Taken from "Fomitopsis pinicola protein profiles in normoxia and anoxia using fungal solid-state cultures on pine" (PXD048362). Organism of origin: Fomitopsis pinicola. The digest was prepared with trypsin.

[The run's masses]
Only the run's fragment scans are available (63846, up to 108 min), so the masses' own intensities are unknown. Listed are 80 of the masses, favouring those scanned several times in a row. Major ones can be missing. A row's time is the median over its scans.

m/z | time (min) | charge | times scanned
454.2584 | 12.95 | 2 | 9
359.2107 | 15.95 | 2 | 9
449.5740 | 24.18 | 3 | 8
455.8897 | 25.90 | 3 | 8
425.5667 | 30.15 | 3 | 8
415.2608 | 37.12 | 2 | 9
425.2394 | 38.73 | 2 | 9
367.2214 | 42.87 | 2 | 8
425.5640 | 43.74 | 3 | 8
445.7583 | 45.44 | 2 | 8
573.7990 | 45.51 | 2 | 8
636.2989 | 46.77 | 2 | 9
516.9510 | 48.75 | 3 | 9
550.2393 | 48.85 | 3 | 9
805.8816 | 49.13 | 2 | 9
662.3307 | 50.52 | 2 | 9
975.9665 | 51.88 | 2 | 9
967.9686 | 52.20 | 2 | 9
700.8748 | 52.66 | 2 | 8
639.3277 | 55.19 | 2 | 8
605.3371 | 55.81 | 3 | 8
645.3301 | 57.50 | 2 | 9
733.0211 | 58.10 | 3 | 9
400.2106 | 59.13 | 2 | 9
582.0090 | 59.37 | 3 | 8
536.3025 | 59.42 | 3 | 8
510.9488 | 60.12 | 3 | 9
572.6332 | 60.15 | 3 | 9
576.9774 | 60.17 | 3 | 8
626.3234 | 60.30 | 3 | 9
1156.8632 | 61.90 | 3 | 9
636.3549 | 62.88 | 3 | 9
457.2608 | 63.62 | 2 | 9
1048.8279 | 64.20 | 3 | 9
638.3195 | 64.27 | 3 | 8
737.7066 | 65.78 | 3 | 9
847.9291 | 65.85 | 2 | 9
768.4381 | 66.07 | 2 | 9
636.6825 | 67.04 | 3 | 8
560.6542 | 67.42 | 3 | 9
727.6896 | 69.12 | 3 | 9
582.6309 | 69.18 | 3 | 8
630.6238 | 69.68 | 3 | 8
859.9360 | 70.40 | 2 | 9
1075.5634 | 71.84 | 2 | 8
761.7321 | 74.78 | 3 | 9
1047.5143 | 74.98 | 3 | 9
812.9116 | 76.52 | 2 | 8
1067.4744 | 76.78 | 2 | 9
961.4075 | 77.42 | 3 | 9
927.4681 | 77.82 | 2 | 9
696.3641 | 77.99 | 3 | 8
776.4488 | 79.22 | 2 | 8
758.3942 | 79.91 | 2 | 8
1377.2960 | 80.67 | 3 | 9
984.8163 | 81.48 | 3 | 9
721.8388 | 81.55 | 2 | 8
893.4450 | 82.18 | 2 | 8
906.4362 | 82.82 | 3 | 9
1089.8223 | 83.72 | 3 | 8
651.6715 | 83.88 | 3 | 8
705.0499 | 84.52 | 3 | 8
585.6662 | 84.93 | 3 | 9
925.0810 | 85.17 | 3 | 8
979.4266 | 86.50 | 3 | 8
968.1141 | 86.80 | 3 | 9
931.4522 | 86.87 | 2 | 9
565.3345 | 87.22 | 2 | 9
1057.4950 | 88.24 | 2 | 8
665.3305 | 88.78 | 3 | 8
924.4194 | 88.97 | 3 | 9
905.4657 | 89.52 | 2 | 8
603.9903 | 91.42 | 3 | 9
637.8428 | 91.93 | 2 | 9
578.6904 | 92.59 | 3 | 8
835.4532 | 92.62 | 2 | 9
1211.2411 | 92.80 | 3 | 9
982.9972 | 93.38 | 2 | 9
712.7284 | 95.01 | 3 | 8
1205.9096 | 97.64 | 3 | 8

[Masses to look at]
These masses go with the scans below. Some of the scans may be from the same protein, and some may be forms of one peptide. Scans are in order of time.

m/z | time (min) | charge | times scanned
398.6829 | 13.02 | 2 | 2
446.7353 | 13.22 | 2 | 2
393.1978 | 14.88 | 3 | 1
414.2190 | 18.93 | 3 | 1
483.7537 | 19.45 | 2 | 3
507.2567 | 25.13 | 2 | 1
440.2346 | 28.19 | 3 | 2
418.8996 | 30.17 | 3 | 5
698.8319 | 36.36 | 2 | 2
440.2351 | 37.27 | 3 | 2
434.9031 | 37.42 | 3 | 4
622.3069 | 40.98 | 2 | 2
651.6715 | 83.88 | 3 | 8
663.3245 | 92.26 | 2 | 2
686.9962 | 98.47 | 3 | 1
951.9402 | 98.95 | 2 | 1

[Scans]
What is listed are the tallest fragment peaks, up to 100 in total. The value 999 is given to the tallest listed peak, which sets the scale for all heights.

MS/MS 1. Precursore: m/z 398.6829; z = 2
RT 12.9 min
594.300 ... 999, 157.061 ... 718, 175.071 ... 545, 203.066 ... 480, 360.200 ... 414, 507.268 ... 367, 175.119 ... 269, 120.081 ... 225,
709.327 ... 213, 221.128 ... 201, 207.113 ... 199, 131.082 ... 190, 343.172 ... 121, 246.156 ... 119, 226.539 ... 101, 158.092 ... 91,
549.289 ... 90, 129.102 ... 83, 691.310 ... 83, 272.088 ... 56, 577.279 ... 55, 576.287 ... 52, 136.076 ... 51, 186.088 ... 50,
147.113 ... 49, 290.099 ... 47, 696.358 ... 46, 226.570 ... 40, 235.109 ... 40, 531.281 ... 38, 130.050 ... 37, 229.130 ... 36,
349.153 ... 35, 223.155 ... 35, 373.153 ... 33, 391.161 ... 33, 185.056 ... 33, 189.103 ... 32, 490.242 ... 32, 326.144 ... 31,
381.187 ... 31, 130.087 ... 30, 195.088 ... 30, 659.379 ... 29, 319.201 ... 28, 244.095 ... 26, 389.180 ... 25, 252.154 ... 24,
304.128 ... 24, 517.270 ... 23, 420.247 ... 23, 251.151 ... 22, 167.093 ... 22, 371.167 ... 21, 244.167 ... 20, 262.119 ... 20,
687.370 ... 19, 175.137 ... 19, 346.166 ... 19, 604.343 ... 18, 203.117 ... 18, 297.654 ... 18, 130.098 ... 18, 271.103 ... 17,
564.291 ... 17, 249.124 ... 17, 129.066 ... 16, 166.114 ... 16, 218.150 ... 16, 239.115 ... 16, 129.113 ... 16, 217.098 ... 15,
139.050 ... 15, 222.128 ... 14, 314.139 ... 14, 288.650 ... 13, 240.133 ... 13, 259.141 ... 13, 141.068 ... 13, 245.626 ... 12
Candidates:
- SDSFNAR - secure
Annotation: y5 at 594.30; a2 at 175.07; b2 at 203.07; y3 at 360.20; y4 at 507.27; y1 at 175.12; imm F at 120.08; y6 at 709.33; internal-SF-CO at 207.11; y3-NH3 at 343.17; y2 at 246.16; y1-NH3 at 158.09; y6-H2O at 691.31; b3-H2O at 272.09; y5-NH3 at 577.28; y5-H2O at 576.29; internal-NA at 186.09; b3 at 290.10; internal-SF at 235.11; y2-NH3 at 229.13; internal-SFN at 349.15; b2-H2O at 185.06; y4-NH3 at 490.24; internal-FN at 262.12; y6-H2O²⁺ at 346.17; y5²⁺ at 297.65; imm R at 129.11; internal-SF-H2O at 217.10; y5-H2O²⁺ at 288.65; y4-NH3²⁺ at 245.63

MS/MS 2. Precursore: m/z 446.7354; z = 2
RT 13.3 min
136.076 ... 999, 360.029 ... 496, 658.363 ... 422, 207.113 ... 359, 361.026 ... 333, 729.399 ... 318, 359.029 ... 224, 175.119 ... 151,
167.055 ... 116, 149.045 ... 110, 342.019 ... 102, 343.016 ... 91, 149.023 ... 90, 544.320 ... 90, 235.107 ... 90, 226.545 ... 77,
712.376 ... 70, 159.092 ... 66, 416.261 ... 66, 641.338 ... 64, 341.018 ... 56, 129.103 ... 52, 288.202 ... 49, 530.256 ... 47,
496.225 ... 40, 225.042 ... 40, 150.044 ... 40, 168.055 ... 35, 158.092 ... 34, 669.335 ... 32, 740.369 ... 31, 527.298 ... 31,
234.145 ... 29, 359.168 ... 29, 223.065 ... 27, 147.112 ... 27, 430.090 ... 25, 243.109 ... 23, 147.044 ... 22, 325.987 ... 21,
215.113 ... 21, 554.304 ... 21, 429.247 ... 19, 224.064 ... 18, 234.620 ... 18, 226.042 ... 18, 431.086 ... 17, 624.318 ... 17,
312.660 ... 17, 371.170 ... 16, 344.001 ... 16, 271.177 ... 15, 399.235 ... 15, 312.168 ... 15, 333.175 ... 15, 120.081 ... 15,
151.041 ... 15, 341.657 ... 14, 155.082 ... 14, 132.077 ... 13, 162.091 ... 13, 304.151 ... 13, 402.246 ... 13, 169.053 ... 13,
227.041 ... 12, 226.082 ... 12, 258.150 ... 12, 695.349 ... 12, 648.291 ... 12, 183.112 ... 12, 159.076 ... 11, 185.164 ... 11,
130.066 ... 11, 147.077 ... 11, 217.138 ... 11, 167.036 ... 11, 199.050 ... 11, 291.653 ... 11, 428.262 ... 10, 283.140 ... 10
Candidates:
- YANQQLR - secure
Annotation: imm Y at 136.08; y5 at 658.36; a2 at 207.11; y6 at 729.40; y1 at 175.12; y4 at 544.32; b2 at 235.11; y6-NH3 at 712.38; y3 at 416.26; y5-NH3 at 641.34; y2 at 288.20; y1-NH3 at 158.09; y4-NH3 at 527.30; internal-NQ at 243.11; internal-NQ-CO at 215.11; internal-NQQ at 371.17; y2-NH3 at 271.18; y3-NH3 at 399.24

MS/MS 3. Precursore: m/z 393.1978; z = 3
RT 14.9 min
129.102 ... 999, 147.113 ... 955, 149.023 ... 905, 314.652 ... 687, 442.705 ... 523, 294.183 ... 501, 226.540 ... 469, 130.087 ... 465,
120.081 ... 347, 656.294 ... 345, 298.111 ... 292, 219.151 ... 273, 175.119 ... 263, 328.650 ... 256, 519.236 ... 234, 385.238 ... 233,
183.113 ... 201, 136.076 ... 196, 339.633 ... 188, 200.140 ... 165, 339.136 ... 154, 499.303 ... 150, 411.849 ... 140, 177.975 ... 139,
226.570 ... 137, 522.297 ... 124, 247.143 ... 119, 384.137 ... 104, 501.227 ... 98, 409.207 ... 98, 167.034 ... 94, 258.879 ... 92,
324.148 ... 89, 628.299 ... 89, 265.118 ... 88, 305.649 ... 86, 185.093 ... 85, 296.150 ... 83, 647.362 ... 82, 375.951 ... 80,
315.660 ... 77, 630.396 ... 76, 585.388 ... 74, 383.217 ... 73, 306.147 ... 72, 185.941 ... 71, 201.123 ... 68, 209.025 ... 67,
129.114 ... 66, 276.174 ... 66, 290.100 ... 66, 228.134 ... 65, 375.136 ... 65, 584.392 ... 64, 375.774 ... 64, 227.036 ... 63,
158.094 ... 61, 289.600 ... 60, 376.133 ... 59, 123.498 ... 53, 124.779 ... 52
Candidates:
- MRGSSHIDFK - secure
Annotation: y1-H2O at 129.10; y1 at 147.11; b8²⁺ at 442.71; y2 at 294.18; y1-NH3 at 130.09; imm F at 120.08; b6 at 656.29; b6²⁺ at 328.65; b5 at 519.24; y4 at 522.30; b5-H2O at 501.23; y3 at 409.21; a6 at 628.30; imm R at 129.11

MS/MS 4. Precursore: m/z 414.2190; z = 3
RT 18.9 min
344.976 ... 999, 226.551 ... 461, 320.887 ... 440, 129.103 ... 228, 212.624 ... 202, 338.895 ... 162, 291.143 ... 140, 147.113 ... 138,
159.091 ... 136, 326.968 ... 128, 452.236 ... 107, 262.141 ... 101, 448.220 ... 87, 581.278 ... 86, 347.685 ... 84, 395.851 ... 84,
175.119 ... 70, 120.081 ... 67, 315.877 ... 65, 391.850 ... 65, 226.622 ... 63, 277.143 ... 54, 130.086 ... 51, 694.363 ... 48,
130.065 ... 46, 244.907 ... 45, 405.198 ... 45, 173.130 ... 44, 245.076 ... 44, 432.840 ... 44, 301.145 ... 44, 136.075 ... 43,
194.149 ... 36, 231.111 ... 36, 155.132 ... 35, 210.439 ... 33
Candidates:
- ARSHELVWDK - secure
Annotation: y1-H2O at 129.10; b5²⁺ at 291.14; y1 at 147.11; imm W at 159.09; b4 at 452.24; y2 at 262.14; y3 at 448.22; b5 at 581.28; b6²⁺ at 347.69; b4²⁺ at 226.62; y1-NH3 at 130.09; b6 at 694.36

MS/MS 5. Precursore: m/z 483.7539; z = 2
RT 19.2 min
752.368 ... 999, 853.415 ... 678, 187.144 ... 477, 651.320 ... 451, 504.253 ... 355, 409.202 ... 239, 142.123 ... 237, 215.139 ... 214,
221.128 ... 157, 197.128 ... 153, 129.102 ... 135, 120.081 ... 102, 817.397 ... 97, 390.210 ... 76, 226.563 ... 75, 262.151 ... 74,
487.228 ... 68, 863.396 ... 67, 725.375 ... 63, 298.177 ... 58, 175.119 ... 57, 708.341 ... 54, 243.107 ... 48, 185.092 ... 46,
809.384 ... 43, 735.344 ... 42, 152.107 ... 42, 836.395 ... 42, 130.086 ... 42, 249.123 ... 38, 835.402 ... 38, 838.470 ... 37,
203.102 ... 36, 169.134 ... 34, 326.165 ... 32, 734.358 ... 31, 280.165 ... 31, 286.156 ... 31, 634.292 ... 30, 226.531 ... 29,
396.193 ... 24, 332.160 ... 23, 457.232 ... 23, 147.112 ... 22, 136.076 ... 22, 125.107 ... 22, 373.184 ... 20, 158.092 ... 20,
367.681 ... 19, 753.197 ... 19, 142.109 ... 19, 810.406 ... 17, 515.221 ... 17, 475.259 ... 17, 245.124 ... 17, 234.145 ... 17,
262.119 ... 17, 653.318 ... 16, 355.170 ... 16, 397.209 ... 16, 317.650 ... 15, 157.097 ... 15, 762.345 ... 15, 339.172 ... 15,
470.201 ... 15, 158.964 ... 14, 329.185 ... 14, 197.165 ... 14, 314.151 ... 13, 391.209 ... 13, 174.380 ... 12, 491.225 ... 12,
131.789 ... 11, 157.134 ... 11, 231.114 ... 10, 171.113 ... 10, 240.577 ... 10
Candidates:
- ITTFNQSR - secure
Annotation: y6 at 752.37; y7 at 853.42; a2 at 187.14; y5 at 651.32; y4 at 504.25; b2 at 215.14; internal-TF-CO at 221.13; b2-H2O at 197.13; imm F at 120.08; y3 at 390.21; y2 at 262.15; y4-NH3 at 487.23; b3-H2O at 298.18; y1 at 175.12; internal-NQ at 243.11; internal-TT-H2O at 185.09; y6-NH3 at 735.34; y7-NH3 at 836.40; internal-TF at 249.12; y7-H2O at 835.40; internal-TT at 203.10; y5²⁺ at 326.17; y6-H2O at 734.36; y5-NH3 at 634.29; y3-NH3 at 373.18; y1-NH3 at 158.09; y6-H2O²⁺ at 367.68; y2-NH3 at 245.12; internal-FN at 262.12; y5-NH3²⁺ at 317.65; internal-TFNQ at 491.23; internal-TF-H2O at 231.11

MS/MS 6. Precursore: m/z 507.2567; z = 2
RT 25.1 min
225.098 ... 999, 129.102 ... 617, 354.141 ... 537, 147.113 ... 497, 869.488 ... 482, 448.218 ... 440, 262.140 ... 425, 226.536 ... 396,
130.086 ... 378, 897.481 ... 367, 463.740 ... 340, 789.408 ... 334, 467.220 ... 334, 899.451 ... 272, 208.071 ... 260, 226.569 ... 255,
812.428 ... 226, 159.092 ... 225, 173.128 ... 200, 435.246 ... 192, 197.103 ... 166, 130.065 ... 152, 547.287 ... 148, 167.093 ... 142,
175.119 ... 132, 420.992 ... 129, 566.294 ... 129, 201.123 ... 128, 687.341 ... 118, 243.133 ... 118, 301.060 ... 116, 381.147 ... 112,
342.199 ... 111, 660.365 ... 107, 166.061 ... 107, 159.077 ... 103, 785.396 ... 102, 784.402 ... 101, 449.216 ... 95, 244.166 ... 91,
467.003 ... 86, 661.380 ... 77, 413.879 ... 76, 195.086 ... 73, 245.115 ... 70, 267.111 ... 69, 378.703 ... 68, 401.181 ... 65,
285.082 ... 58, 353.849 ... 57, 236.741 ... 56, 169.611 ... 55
Relative to scan 4, the neutral mass is about 227.14 Da lighter. The peaks in common include that scan's y1, y2 and y3. Moved by the same mass: scan 4's b4 to 225.10 (b2 here), b5 to 354.14 (b3 here), b6 to 467.22 (b4 here).
Candidates:
- SHELVWDK - secure
Annotation: b2 at 225.10; y1-H2O at 129.10; b3 at 354.14; y1 at 147.11; y3 at 448.22; y2 at 262.14; y1-NH3 at 130.09; y7²⁺ at 463.74; y6 at 789.41; b4 at 467.22; imm W at 159.09; a2 at 197.10; y4 at 547.29; b5 at 566.29; internal-EL at 243.13; y5 at 660.37; b4-H2O at 449.22; y2-NH3 at 245.12; internal-HE at 267.11; internal-VWD at 401.18
Probably mixed in: LSSNREPLP (2+), giving b2 at 201.12; b6 at 687.34; y7 at 812.43; b8 at 897.48; y8 at 899.45

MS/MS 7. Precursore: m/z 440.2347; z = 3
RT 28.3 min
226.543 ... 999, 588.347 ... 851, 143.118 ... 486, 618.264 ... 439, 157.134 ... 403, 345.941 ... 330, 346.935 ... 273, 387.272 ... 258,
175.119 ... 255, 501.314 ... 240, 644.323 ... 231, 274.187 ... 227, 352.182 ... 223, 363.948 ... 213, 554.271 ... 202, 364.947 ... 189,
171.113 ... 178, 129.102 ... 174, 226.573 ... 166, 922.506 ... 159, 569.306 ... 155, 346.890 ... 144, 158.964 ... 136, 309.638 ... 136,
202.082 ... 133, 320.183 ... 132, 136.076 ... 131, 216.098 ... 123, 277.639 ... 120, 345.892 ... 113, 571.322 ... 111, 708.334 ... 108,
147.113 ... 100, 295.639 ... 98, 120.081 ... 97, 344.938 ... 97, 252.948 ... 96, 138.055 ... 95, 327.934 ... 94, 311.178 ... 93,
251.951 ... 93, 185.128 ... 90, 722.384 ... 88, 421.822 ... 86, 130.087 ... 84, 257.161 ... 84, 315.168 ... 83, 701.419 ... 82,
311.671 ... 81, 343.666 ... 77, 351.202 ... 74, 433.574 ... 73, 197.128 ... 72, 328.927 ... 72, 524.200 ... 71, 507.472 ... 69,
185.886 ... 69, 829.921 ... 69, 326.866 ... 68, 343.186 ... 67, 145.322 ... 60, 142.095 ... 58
Candidates:
- AM[+15.9949]RNELSNLVR - secure
Annotation: y5 at 588.35; b5 at 618.26; y3 at 387.27; y1 at 175.12; y4 at 501.31; y2 at 274.19; b5-CH4SO at 554.27; b5²⁺ at 309.64; y5-NH3 at 571.32; y2-NH3 at 257.16; internal-LSN at 315.17; y6 at 701.42

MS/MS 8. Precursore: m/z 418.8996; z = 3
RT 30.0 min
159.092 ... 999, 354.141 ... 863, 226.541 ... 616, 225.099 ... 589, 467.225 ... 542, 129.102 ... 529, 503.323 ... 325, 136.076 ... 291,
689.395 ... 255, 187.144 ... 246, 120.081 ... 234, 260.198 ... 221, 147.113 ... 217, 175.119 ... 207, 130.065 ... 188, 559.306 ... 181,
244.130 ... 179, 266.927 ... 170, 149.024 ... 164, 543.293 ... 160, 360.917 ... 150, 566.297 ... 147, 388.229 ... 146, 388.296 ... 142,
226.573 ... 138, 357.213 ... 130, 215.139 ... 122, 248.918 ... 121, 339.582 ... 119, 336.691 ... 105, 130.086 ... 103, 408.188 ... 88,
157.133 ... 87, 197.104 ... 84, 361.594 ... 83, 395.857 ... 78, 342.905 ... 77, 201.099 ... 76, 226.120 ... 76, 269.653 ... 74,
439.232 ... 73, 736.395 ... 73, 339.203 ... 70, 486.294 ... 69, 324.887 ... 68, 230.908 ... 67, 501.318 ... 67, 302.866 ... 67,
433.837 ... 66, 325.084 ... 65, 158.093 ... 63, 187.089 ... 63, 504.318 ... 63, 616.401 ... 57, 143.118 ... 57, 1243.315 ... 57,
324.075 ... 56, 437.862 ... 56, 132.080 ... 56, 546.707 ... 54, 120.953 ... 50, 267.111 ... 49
Compared with scan 6, this peptide measures about 241.18 Da heavier. Shared peaks include that scan's b2, b3, b4, b5 and y1. Shifted by that mass: that scan's y2 to 503.32 (y4 here), y3 to 689.40 (y5 here).
Candidates:
- SHELVWDKIK - secure
Annotation: imm W at 159.09; b3 at 354.14; b2 at 225.10; b4 at 467.23; y1-H2O at 129.10; y4 at 503.32; y5 at 689.40; y2 at 260.20; y1 at 147.11; internal-DK at 244.13; internal-WDKI at 543.29; b5 at 566.30; y3 at 388.30; internal-DKI at 357.21; y5-NH3²⁺ at 336.69; y1-NH3 at 130.09; a2 at 197.10; a4 at 439.23; y4-NH3 at 486.29; internal-HE at 267.11

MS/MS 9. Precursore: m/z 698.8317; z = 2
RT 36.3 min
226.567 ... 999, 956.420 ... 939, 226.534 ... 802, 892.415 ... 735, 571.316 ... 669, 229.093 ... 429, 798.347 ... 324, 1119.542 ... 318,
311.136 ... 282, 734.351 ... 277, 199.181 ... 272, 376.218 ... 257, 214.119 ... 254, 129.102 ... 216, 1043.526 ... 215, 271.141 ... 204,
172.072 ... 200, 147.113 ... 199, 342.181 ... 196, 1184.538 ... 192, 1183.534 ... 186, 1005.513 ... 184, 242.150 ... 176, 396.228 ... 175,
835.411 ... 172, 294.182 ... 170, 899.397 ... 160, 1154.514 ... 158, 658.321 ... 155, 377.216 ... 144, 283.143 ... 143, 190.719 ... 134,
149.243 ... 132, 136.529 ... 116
Candidates:
- VNGGLGTSM[+15.9949]GMTGAK - uncertain
- VNGGLGTSMGM[+15.9949]TGAK - uncertain
The peaks do not settle the modification site.
Annotation, assuming the first: y10 at 956.42; y10-CH4SO at 892.42; internal-NGG at 229.09; y8 at 798.35; y13-CH4SO at 1119.54; b4-NH3 at 311.14; y8-CH4SO at 734.35; y4 at 376.22; b2 at 214.12; y1-H2O at 129.10; b3 at 271.14; y1 at 147.11; internal-NGGL at 342.18; y13+i at 1184.54; y13 at 1183.53; y9 at 899.40

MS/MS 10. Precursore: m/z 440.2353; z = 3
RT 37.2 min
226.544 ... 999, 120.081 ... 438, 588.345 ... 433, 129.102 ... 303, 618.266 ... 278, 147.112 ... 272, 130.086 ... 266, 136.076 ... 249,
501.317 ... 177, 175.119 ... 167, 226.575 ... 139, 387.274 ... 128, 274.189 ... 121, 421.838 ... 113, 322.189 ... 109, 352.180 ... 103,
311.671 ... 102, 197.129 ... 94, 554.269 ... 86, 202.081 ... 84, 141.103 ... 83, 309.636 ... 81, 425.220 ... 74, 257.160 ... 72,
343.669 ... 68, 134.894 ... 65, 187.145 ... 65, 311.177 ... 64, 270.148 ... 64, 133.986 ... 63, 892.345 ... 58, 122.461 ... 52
Same precursor as scan 7, but 9 min later. The peaks in common include that scan's b5, b5²⁺, y1, y2, y3, y4 and y5.
Candidates:
- AM[+15.9949]RNELSNLVR - secure
Annotation: y5 at 588.35; b5 at 618.27; y4 at 501.32; y1 at 175.12; y3 at 387.27; y2 at 274.19; b5-CH4SO at 554.27; b5²⁺ at 309.64; y2-NH3 at 257.16

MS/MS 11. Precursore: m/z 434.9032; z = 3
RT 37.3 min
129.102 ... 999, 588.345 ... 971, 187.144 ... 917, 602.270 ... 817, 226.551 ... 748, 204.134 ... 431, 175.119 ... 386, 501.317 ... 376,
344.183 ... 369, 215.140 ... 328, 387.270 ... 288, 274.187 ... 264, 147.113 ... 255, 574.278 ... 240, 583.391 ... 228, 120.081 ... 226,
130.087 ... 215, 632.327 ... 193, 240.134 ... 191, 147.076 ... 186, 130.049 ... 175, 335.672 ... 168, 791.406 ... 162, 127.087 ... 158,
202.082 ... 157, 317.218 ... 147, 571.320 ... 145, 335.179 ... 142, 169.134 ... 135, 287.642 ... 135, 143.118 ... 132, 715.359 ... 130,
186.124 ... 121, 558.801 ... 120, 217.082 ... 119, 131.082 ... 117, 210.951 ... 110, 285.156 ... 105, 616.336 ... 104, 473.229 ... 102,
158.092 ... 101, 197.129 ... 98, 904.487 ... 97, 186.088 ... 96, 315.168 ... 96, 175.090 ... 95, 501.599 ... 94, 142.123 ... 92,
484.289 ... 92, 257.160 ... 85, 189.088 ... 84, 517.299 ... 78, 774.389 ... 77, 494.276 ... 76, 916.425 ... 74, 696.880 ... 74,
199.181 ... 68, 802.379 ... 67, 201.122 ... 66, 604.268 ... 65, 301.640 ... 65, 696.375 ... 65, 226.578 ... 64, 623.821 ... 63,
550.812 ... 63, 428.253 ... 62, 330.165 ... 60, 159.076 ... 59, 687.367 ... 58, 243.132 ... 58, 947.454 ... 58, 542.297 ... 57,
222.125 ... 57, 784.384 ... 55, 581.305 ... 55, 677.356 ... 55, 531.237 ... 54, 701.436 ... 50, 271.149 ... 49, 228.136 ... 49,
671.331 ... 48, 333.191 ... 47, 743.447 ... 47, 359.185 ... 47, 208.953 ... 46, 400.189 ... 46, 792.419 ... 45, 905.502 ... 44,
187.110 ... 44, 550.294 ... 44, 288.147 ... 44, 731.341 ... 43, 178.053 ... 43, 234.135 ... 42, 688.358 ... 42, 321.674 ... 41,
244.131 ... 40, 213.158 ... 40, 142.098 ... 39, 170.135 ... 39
Compared with scan 7, the neutral mass is about 15.99 Da lighter. Recurring here: scan 7's y1, y2, y3, y4, y5 and y6. Moved by the same mass, divided by the ion's charge: that scan's b5 to 602.27, b5²⁺ to 301.64.
Candidates:
- AMRNELSNLVR - secure
Annotation: y5 at 588.35; b5 at 602.27; y1 at 175.12; y4 at 501.32; y3 at 387.27; y2 at 274.19; a5 at 574.28; y5-NH3 at 571.32; b6 at 715.36; y10²⁺ at 616.34; b4 at 473.23; y1-NH3 at 158.09; internal-LSN at 315.17; a2 at 175.09; y4-NH3 at 484.29; y2-NH3 at 257.16; a7 at 774.39; b8 at 916.43; b7 at 802.38; b5²⁺ at 301.64; y9²⁺ at 550.81; internal-LSNL at 428.25; internal-ELS at 330.17; y9-NH3²⁺ at 542.30; b7-H2O at 784.38; internal-MRNE at 531.24; y6 at 701.44; b3 at 359.19

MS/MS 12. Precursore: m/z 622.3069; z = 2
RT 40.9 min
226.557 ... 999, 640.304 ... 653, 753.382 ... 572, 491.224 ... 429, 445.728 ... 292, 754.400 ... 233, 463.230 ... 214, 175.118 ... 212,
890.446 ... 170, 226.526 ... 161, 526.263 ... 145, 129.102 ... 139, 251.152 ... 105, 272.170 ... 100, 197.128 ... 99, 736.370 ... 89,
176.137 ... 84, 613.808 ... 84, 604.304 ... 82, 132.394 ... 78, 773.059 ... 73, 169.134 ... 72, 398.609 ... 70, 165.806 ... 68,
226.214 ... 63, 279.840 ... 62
Candidates:
- [-17.0265]-QIEHLNTSYR - secure
Annotation: y5 at 640.30; y6 at 753.38; b4 at 491.22; y7²⁺ at 445.73; a4 at 463.23; y1 at 175.12; y7 at 890.45; y4 at 526.26; internal-HL at 251.15; a2 at 197.13; y6-NH3 at 736.37; b5 at 604.30

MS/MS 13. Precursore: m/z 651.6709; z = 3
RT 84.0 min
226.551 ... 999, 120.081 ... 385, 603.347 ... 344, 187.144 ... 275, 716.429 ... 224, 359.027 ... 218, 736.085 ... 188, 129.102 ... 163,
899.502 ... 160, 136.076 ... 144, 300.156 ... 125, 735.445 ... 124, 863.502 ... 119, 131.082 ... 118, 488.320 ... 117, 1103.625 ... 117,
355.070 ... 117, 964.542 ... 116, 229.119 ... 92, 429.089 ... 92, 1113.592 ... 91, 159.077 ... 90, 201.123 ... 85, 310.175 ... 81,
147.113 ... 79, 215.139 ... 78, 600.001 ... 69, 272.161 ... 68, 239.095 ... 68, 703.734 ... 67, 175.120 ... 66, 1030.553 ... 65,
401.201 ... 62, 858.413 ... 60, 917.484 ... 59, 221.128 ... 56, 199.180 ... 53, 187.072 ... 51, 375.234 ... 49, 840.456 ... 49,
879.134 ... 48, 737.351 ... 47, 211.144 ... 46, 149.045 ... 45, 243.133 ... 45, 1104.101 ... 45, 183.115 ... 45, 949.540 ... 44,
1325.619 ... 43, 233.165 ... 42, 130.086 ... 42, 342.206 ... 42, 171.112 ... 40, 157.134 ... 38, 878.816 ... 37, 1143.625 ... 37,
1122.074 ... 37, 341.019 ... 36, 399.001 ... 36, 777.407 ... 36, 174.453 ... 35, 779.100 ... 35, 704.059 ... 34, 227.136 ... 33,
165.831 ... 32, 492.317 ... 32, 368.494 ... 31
Candidates:
- SALEVKDDMTFLDLTVR - secure
Annotation: imm F at 120.08; y5 at 603.35; y6 at 716.43; y7 at 863.50; a2 at 131.08; y4 at 488.32; y8 at 964.54; b2 at 159.08; b3 at 272.16; y1 at 175.12; b4 at 401.20; b8 at 858.41; y3 at 375.23; y11 at 1325.62

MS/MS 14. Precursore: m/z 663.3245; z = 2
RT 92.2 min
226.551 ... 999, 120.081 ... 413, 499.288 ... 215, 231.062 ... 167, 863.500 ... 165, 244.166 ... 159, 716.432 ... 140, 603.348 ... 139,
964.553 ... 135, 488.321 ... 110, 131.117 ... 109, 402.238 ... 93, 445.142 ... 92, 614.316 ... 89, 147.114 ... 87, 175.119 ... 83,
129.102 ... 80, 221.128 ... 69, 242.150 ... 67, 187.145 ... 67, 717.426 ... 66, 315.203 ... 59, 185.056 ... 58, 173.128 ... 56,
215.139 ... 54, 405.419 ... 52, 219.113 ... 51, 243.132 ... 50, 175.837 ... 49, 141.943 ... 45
Relative to scan 13, the neutral mass is about 627.36 Da lighter. Recurring here: scan 13's y1, y4, y5, y6, y7 and y8. Shifted by that mass: scan 13's b8 to 231.06 (b2 here).
Candidates:
- DDMTFLDLTVR - secure
Annotation: imm F at 120.08; b2 at 231.06; y7 at 863.50; y6 at 716.43; y5 at 603.35; y8 at 964.55; y4 at 488.32; b4-H2O at 445.14; y1 at 175.12
Probably mixed in: LQEEIVTAFETLDPSAPK (3+), giving y1 at 147.11; b2 at 242.15; y2 at 244.17; y3 at 315.20; y4 at 402.24; y5 at 499.29; y6 at 614.32

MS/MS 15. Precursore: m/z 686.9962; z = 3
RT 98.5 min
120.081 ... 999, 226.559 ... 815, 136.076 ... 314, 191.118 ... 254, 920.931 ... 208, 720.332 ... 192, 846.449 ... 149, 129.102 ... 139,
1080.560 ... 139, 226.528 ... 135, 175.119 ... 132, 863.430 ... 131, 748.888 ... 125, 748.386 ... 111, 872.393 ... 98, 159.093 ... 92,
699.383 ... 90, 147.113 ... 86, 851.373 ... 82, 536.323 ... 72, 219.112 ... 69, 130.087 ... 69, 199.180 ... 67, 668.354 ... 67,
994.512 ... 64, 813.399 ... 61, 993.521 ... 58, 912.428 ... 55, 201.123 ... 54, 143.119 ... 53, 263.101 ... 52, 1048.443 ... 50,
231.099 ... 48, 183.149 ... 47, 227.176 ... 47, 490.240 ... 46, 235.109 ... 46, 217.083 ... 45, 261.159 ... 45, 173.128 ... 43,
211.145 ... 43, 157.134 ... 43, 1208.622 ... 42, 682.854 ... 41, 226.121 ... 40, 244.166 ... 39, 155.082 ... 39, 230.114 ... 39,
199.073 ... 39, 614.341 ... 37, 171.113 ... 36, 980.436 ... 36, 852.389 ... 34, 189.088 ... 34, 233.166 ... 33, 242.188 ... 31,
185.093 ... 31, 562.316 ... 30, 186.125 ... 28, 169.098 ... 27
Candidates:
- RAFDTEMQSFFYLFTR - secure
Annotation: imm F at 120.08; imm Y at 136.08; b6 at 720.33; y6 at 846.45; y8 at 1080.56; y1 at 175.12; y5 at 699.38; b7 at 851.37; y4 at 536.32; y7 at 993.52; b9-H2O at 1048.44; b4 at 490.24; y9 at 1208.62

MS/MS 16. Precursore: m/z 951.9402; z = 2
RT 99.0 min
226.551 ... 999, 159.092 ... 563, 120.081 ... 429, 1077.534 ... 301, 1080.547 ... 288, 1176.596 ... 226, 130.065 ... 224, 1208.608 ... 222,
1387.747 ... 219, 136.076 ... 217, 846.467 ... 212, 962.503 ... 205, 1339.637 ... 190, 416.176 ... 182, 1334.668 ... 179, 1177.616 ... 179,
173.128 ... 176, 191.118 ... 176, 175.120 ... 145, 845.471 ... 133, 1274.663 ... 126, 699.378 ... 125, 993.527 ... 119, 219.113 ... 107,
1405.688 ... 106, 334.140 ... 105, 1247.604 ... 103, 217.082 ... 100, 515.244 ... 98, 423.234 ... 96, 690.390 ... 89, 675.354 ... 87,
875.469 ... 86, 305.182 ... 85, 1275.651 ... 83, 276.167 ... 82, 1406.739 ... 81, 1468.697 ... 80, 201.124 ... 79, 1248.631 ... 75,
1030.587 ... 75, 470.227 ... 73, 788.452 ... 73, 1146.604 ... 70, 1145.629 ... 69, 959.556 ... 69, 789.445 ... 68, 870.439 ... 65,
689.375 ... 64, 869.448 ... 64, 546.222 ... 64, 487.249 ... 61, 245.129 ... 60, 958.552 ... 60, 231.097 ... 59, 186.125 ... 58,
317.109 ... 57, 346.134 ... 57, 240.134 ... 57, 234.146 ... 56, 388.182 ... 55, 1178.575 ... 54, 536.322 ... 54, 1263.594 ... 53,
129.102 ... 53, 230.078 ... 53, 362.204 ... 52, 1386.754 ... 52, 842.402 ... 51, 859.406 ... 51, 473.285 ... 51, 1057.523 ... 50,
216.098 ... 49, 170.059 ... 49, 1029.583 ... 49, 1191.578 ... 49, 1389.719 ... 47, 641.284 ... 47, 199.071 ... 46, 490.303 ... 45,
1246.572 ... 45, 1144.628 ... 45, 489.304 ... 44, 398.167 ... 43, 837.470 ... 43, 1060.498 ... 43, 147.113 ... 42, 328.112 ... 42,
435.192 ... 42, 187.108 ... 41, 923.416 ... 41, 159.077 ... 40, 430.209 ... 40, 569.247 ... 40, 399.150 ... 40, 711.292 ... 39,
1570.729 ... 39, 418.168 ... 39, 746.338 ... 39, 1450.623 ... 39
Relative to scan 15, the neutral mass is about 156.10 Da lighter. Shared peaks include scan 15's y1, y4, y5, y6, y7, y8 and y9. Shifted by that mass: that scan's b4 to 334.14 (b3 here).
Candidates:
- AFDTEMQSFFYLFTR - secure
Annotation: imm F at 120.08; y8 at 1080.55; y9 at 1208.61; imm Y at 136.08; y6 at 846.47; y10 at 1339.64; a2 at 191.12; y1 at 175.12; y5 at 699.38; y7 at 993.53; b2 at 219.11; b3 at 334.14; y3 at 423.23; y2 at 276.17; y11 at 1468.70; b5-H2O at 546.22; y4 at 536.32; y9-NH3 at 1191.58; b4 at 435.19

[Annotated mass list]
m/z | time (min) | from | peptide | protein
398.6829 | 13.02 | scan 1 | SDSFNAR | UTP--glucose-1-phosphate uridylyltransferase (S8EHB2)
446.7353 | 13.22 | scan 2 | YANQQLR | UTP--glucose-1-phosphate uridylyltransferase (S8EHB2)
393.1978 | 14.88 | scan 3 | MRGSSHIDFK | UTP--glucose-1-phosphate uridylyltransferase (S8EHB2)
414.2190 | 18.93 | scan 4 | ARSHELVWDK | UTP--glucose-1-phosphate uridylyltransferase (S8EHB2)
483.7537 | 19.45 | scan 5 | ITTFNQSR | UTP--glucose-1-phosphate uridylyltransferase (S8EHB2)
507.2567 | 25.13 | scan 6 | SHELVWDK | UTP--glucose-1-phosphate uridylyltransferase (S8EHB2)
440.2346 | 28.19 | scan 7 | AM[+15.9949]RNELSNLVR | UTP--glucose-1-phosphate uridylyltransferase (S8EHB2)
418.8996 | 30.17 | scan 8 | SHELVWDKIK | UTP--glucose-1-phosphate uridylyltransferase (S8EHB2)
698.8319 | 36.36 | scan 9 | VNGGLGTSM[+15.9949]GMTGAK (site uncertain) | UTP--glucose-1-phosphate uridylyltransferase (S8EHB2)
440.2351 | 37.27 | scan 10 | AM[+15.9949]RNELSNLVR | UTP--glucose-1-phosphate uridylyltransferase (S8EHB2)
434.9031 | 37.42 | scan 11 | AMRNELSNLVR | UTP--glucose-1-phosphate uridylyltransferase (S8EHB2)
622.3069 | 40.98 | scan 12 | [-17.0265]-QIEHLNTSYR | UTP--glucose-1-phosphate uridylyltransferase (S8EHB2)
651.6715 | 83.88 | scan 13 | SALEVKDDMTFLDLTVR | UTP--glucose-1-phosphate uridylyltransferase (S8EHB2)
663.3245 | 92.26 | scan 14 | DDMTFLDLTVR | UTP--glucose-1-phosphate uridylyltransferase (S8EHB2)
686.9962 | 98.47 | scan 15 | RAFDTEMQSFFYLFTR | UTP--glucose-1-phosphate uridylyltransferase (S8EHB2)
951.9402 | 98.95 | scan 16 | AFDTEMQSFFYLFTR | UTP--glucose-1-phosphate uridylyltransferase (S8EHB2)

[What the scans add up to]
- Scans 1, 2, 3, 4, 5, 6, 7, 8, 9, 10, 11, 12, 13, 14, 15 and 16: 14 peptides of UTP--glucose-1-phosphate uridylyltransferase (FOMPIDRAFT_1160135, S8EHB2, Fomitopsis schrenkii). These scans cover residues 10-26, 36-46, 55-70, 76-87, 116-157 and 181-195 of its 504 residues.